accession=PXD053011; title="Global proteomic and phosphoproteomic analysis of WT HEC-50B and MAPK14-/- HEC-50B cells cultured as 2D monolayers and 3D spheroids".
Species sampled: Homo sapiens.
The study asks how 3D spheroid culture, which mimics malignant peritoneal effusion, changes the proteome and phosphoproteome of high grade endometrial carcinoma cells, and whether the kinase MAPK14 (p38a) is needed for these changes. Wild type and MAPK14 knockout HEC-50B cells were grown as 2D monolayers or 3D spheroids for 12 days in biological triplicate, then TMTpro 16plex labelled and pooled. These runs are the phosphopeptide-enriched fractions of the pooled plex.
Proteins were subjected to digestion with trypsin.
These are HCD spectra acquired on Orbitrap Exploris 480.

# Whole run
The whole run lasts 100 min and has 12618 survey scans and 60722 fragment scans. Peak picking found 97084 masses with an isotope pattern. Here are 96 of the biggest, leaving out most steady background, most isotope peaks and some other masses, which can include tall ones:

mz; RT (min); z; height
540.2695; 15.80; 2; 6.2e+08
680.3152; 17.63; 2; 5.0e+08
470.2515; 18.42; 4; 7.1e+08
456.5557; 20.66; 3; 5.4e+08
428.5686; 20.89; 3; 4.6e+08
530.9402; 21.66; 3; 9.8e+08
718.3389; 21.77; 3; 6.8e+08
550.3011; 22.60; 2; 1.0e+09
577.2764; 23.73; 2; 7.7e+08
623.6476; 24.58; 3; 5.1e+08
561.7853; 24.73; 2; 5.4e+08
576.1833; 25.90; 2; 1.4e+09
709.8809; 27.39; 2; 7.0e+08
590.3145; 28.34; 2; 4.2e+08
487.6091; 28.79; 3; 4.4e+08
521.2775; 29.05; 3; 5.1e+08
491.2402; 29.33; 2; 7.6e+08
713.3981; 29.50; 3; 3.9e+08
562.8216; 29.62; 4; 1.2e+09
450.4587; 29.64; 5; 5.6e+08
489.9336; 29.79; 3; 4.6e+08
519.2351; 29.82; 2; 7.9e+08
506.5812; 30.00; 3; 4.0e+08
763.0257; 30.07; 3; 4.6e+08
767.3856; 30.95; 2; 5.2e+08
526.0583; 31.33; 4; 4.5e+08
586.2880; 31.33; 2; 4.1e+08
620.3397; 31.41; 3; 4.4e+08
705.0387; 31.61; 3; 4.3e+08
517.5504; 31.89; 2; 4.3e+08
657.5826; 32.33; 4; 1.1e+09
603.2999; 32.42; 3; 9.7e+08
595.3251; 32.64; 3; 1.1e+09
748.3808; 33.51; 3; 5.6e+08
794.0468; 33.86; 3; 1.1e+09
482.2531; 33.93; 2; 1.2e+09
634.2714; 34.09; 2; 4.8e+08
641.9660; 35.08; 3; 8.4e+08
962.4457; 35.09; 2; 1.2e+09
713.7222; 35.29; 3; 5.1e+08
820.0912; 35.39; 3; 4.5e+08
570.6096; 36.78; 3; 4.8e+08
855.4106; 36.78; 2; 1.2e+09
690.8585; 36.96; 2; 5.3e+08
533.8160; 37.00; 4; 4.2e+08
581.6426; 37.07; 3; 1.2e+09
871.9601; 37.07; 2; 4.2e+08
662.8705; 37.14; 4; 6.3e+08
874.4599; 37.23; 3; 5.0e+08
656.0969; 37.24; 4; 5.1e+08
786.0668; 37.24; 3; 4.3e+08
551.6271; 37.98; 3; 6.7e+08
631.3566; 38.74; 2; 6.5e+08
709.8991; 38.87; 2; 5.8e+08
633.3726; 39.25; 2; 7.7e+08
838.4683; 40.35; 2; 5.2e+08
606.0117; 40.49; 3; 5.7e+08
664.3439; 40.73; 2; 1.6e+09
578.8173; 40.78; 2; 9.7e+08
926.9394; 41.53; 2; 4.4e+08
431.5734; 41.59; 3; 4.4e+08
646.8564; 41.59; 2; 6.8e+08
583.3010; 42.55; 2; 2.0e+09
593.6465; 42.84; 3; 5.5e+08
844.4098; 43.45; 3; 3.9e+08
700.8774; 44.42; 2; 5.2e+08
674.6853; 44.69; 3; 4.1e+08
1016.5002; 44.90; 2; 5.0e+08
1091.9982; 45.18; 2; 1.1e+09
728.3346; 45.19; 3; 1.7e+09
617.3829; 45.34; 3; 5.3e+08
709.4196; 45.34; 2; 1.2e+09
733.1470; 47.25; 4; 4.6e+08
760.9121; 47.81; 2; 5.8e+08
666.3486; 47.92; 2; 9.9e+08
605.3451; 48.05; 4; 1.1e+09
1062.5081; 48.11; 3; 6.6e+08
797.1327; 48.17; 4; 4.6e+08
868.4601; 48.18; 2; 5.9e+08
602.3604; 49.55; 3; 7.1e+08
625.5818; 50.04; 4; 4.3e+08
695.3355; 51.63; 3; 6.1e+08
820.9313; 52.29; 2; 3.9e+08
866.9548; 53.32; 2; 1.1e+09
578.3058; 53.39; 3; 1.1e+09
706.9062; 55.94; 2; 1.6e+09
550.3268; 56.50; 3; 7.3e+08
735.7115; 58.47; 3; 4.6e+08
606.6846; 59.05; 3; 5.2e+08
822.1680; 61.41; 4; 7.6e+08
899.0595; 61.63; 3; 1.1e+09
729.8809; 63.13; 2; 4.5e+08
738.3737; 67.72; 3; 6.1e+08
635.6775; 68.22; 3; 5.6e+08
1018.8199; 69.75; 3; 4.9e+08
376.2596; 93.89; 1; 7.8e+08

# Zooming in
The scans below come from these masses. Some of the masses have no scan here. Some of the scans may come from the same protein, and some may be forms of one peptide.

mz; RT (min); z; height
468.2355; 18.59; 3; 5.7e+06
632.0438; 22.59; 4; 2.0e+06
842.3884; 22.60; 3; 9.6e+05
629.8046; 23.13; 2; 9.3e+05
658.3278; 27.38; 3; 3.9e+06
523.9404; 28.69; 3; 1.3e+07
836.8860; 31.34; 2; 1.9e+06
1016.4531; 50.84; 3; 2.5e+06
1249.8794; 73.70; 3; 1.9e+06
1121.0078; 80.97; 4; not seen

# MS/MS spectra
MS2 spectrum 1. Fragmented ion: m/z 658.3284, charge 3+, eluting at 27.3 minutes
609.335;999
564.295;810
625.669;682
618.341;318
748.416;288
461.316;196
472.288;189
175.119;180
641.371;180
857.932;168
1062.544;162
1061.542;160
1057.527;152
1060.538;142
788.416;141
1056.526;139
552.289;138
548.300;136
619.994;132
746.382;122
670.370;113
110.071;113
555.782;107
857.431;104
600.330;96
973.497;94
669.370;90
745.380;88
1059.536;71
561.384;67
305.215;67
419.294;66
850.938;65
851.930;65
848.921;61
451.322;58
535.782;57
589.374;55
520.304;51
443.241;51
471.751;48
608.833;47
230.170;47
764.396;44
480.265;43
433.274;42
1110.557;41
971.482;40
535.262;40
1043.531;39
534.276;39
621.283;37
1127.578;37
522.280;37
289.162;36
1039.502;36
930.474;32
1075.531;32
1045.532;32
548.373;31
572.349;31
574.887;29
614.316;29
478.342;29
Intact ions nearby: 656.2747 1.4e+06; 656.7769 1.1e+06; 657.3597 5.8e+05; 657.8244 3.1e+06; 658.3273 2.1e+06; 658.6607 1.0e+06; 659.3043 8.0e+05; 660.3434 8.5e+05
Matches: {"[TMTpro]-TNIDHGQPRPPS[Phospho]NR": 0.99}
Protein: Transcription intermediary factor 1-alpha (TRIM24, O15164)
Annotated peaks: 175.119 is y1, 289.162 is y2, 520.304 is b2, 748.416 is b4, 443.241 is b5++, 471.751 is b6++, 535.782 is b7++, 552.289 is y5-H3PO4, 1127.578 is y10-H3PO4, 564.295 is y10-H3PO4++, 850.938 is b13-H3PO4++, 625.669 is precursor-H3PO4+++, 110.071 is immonium H, 305.215 is intact tag

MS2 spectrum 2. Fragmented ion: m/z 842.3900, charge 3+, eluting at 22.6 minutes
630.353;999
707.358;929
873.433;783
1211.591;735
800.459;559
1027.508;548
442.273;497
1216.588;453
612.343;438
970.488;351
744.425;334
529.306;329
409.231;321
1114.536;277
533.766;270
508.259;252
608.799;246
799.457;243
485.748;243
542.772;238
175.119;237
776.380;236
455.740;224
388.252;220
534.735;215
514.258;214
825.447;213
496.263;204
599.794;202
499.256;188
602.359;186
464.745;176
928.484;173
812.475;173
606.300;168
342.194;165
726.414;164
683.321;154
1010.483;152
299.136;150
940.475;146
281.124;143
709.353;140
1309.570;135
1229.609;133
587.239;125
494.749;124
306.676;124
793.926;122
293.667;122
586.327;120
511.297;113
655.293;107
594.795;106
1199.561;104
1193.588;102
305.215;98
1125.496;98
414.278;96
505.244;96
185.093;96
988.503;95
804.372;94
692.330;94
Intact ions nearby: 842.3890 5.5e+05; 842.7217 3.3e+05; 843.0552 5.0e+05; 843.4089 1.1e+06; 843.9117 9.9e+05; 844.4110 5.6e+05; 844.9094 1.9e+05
Matches: {"[TMTpro]-HSTPSNSSNPSGPPS[Phospho]PNSPHR": 0.99}
Protein: Serine/threonine-protein kinase MRCK beta (CDC42BPB, Q9Y5S2)
Annotated peaks: 175.119 is y1, 409.231 is y3, 496.263 is y4, 707.358 is y6, 534.735 is y9++, 1309.570 is y12, 655.293 is y12++, 442.273 is b1, 529.306 is b2, 630.353 is b3, 928.484 is b6, 464.745 is b6++, 508.259 is b7++, 1216.588 is b9, 608.799 is b9++, 776.380 is y7-H3PO4, 873.433 is y8-H3PO4, 970.488 is y9-H3PO4, 485.748 is y9-H3PO4++, 1027.508 is y10-H3PO4, 514.258 is y10-H3PO4++, 1114.536 is y11-H3PO4, 1211.591 is y12-H3PO4, 606.300 is y12-H3PO4++, 511.297 is b2-H2O, 612.343 is b3-H2O, 306.676 is b3-H2O++, 455.740 is b6-H2O++, 499.256 is b7-H2O++, 542.772 is b8-H2O++, 1199.561 is b9-NH3, 599.794 is b9-H2O++, 692.330 is b11-NH3++, 414.278 is a1, 602.359 is a3, 185.093 is int(PS), 281.124 is int(PSN-H2O), 299.136 is int(PSN), 587.239 is int(PSNSSN), 305.215 is intact tag

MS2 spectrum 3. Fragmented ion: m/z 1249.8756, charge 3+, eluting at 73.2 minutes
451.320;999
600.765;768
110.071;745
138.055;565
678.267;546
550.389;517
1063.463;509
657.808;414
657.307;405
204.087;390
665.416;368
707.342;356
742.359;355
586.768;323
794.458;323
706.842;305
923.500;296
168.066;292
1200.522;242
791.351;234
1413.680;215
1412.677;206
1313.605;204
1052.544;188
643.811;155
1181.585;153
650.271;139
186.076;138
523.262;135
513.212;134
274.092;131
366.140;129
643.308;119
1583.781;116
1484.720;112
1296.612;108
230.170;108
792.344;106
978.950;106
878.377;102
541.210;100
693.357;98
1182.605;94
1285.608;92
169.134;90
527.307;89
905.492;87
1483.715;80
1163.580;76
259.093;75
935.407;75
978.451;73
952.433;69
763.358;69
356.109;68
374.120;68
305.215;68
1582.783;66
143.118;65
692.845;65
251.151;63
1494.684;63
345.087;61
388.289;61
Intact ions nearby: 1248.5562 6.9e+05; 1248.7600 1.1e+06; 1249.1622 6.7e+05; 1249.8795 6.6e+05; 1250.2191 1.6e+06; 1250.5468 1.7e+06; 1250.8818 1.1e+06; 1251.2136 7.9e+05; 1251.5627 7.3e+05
Matches: no confident match

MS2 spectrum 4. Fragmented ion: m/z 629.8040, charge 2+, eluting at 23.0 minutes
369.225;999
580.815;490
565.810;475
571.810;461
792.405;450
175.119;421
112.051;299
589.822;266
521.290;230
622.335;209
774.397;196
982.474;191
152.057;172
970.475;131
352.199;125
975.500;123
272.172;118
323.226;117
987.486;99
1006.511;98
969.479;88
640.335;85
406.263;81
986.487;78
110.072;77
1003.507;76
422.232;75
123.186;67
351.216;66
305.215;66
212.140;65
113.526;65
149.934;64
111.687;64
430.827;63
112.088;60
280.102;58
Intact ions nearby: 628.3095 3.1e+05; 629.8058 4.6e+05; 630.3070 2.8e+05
Matches: {"[TMTpro]-TDTST[Phospho]PPR": 0.75, "[TMTpro]-TDTS[Phospho]TPPR": 0.20}
Protein: Circadian locomoter output cycles protein kaput (CLOCK, O15516)
Annotated peaks (first sequence): 175.119 is y1, 272.172 is y2, 369.225 is y3, 406.263 is b1, 521.290 is b2, 622.335 is b3, 351.216 is y3-H2O, 352.199 is y3-NH3, 792.405 is b5-H3PO4, 580.815 is precursor-H3PO4++, 112.088 is immonium R-NH3, 305.215 is intact tag

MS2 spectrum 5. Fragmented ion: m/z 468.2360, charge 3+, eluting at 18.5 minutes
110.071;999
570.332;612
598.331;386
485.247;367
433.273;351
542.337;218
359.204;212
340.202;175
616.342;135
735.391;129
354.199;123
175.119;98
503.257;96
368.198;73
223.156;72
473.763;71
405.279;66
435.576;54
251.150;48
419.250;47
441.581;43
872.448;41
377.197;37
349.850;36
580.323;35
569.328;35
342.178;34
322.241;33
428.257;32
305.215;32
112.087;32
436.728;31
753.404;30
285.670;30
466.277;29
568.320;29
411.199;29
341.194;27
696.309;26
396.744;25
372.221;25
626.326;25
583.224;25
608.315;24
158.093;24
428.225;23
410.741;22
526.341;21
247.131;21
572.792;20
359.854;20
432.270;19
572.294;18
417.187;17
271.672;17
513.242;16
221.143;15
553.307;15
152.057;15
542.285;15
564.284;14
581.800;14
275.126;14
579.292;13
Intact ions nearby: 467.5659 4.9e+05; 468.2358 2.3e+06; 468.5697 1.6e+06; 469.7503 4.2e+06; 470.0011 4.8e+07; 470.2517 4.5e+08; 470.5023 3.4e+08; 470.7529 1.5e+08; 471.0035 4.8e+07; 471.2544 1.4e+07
Matches: {"[TMTpro]-QHHLGS[Phospho]PSR": 0.99}
Protein: Bromodomain-containing protein 9 (BRD9, Q9H8M2)
Annotated peaks: 175.119 is y1, 359.204 is y3, 583.224 is y5, 696.309 is y6, 417.187 is y7++, 433.273 is b1, 570.332 is b2, 285.670 is b2++, 354.199 is b3++, 410.741 is b4++, 158.093 is y1-NH3, 341.194 is y3-H2O, 342.178 is y3-NH3, 428.225 is y4-H3PO4, 485.247 is y5-H3PO4, 598.331 is y6-H3PO4, 735.391 is y7-H3PO4, 368.198 is y7-H3PO4++, 872.448 is y8-H3PO4, 436.728 is y8-H3PO4++, 553.307 is b2-NH3, 473.763 is b6-H3PO4++, 405.279 is a1, 542.337 is a2, 435.576 is precursor-H3PO4+++, 223.156 is int(HL-CO), 247.131 is int(HH-CO), 251.150 is int(HL), 275.126 is int(HH), 110.071 is immonium H, 112.087 is immonium R-NH3, 305.215 is intact tag

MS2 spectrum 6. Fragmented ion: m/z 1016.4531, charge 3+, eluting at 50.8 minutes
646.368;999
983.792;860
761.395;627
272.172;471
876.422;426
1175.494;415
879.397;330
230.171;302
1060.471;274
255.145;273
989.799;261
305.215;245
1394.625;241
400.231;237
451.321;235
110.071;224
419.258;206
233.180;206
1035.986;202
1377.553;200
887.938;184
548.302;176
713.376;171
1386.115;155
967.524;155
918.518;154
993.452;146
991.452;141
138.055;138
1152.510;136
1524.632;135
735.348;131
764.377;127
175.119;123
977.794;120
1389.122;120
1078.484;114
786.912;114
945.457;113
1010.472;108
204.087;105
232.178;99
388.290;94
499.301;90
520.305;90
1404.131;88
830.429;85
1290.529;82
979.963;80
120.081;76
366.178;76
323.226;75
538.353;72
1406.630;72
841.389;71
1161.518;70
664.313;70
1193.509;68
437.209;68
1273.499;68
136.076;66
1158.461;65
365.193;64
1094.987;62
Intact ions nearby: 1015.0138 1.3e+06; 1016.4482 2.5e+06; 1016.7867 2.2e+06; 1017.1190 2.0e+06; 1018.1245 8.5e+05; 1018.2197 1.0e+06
Matches: {"[TMTpro]-NESEDNK[TMTpro]FSDDS[Phospho]DDDFVQPR": 0.99}
Protein: Transcription intermediary factor 1-alpha (TRIM24, O15164)
Annotated peaks: 175.119 is y1, 272.172 is y2, 400.231 is y3, 499.301 is y4, 646.368 is y5, 761.395 is y6, 876.422 is y7, 991.452 is y8, 419.258 is b1, 548.302 is b2, 764.377 is b4, 879.397 is b5, 993.452 is b6, 713.376 is b7++, 786.912 is b8++, 830.429 is b9++, 887.938 is b10++, 945.457 is b11++, 255.145 is y2-NH3, 1060.471 is y9-H3PO4, 1175.494 is y10-H3PO4, 1290.529 is y11-H3PO4, 1377.553 is y12-H3PO4, 1524.632 is y13-H3PO4, 1035.986 is y15-H3PO4++, 979.963 is b12-H3PO4++, 1094.987 is b14-H3PO4++, 1152.510 is b15-H3PO4++, 520.305 is a2, 983.792 is precursor-H3PO4+++, 120.081 is immonium F, 305.215 is intact tag

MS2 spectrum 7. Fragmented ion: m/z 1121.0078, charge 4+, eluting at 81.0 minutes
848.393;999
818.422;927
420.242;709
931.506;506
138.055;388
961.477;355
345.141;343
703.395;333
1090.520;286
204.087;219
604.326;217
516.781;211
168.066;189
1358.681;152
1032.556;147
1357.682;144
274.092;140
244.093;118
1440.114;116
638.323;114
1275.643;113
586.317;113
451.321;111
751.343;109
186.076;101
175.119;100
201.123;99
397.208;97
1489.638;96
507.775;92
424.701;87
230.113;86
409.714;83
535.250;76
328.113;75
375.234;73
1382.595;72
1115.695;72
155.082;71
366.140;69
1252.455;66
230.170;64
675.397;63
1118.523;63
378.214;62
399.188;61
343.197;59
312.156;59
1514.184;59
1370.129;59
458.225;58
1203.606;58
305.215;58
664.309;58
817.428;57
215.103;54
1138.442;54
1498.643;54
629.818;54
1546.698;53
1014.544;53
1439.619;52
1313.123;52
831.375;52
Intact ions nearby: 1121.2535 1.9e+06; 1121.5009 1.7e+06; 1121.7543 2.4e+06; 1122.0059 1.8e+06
Matches: {"[TMTpro]-DPSVDITQDLVDESEEERFDDMSS[Phospho]PGLELPSC[Carbamidomethyl]ELSR": 0.80, "[TMTpro]-DPSVDITQDLVDESEEERFDDMS[Phospho]SPGLELPSC[Carbamidomethyl]ELSR": 0.15}
Protein: Serine/threonine-protein phosphatase 4 regulatory subunit 3A (PPP4R3A, Q6IN85)
Annotated peaks (first sequence): 175.119 is y1, 375.234 is y3, 664.309 is y5, 751.343 is y6, 848.393 is y7, 424.701 is y7++, 961.477 is y8, 1090.520 is y9, 1203.606 is y10, 1357.682 is y12, 420.242 is b1, 604.326 is b3, 703.395 is b4, 818.422 is b5, 931.506 is b6, 1032.556 is b7, 1275.643 is b9, 1370.129 is b21++, 831.375 is y7-NH3, 586.317 is b3-H2O, 1014.544 is b7-H2O, 675.397 is a4, 155.082 is int(PG), 201.123 is int(LS), 215.103 is int(VD), 230.113 is int(TQ), 244.093 is int(QD), 343.197 is int(ITQ), 345.141 is int(TQD), 397.208 is int(PGLE), 399.188 is int(PSVD), 458.225 is int(DITQ), 305.215 is intact tag, 1358.681 is y12 iso1

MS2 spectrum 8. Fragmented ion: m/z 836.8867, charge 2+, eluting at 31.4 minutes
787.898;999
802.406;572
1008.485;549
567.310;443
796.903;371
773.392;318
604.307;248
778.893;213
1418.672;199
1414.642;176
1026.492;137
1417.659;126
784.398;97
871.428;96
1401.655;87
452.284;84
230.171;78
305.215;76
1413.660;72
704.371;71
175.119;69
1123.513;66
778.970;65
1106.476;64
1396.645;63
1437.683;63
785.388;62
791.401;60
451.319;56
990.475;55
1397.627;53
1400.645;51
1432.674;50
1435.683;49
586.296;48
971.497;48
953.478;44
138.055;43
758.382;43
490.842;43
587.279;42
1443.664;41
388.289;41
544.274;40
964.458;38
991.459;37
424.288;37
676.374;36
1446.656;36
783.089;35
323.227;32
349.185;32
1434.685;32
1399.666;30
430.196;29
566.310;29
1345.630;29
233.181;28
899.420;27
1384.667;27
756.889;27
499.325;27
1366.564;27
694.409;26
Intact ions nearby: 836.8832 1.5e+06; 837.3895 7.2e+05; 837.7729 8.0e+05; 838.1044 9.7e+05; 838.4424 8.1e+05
Matches: {"[TMTpro]-FDHS[Phospho]PTPSASSR": 0.95}
Protein: Circadian locomoter output cycles protein kaput (CLOCK, O15516)
Annotated peaks: 175.119 is y1, 349.185 is y3, 604.307 is y6, 802.406 is y8, 1106.476 is y10, 452.284 is b1, 567.310 is b2, 704.371 is b3, 586.296 is y6-H2O, 587.279 is y6-NH3, 784.398 is y8-H2O, 785.388 is y8-NH3, 871.428 is y9-H3PO4, 1008.485 is y10-H3PO4, 1123.513 is y11-H3PO4, 773.392 is b4-H3PO4, 971.497 is b6-H3PO4, 424.288 is a1, 676.374 is a3, 787.898 is precursor-H3PO4++, 430.196 is int(PSASS), 305.215 is intact tag

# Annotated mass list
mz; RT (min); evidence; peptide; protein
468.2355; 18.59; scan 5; [TMTpro]-QHHLGS[Phospho]PSR; BRD9
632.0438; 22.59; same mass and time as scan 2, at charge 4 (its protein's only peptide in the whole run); [TMTpro]-HSTPSNSSNPSGPPS[Phospho]PNSPHR; CDC42BPB (rests on one peptide)
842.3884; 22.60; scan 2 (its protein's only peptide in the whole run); [TMTpro]-HSTPSNSSNPSGPPS[Phospho]PNSPHR; CDC42BPB (rests on one peptide)
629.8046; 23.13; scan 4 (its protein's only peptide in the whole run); [TMTpro]-TDTST[Phospho]PPR (site uncertain); CLOCK (rests on one peptide)
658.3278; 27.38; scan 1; [TMTpro]-TNIDHGQPRPPS[Phospho]NR; TRIM24
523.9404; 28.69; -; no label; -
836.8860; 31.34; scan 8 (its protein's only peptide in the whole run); [TMTpro]-FDHS[Phospho]PTPSASSR; CLOCK (rests on one peptide)
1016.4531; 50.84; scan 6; [TMTpro]-NESEDNK[TMTpro]FSDDS[Phospho]DDDFVQPR; TRIM24
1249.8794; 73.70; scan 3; no label; -
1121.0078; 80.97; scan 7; [TMTpro]-DPSVDITQDLVDESEEERFDDMSS[Phospho]PGLELPSC[Carbamidomethyl]ELSR (site uncertain); PPP4R3A

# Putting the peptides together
- Scans 1 and 6: 2 peptides of Transcription intermediary factor 1-alpha (TRIM24, O15164). These scans cover residues 643-656 and 1017-1036 of its 1050 residues.
- Scans 4 and 8: 2 peptides of Circadian locomoter output cycles protein kaput (CLOCK, O15516). These scans cover residues 424-435 and 457-464 of its 846 residues.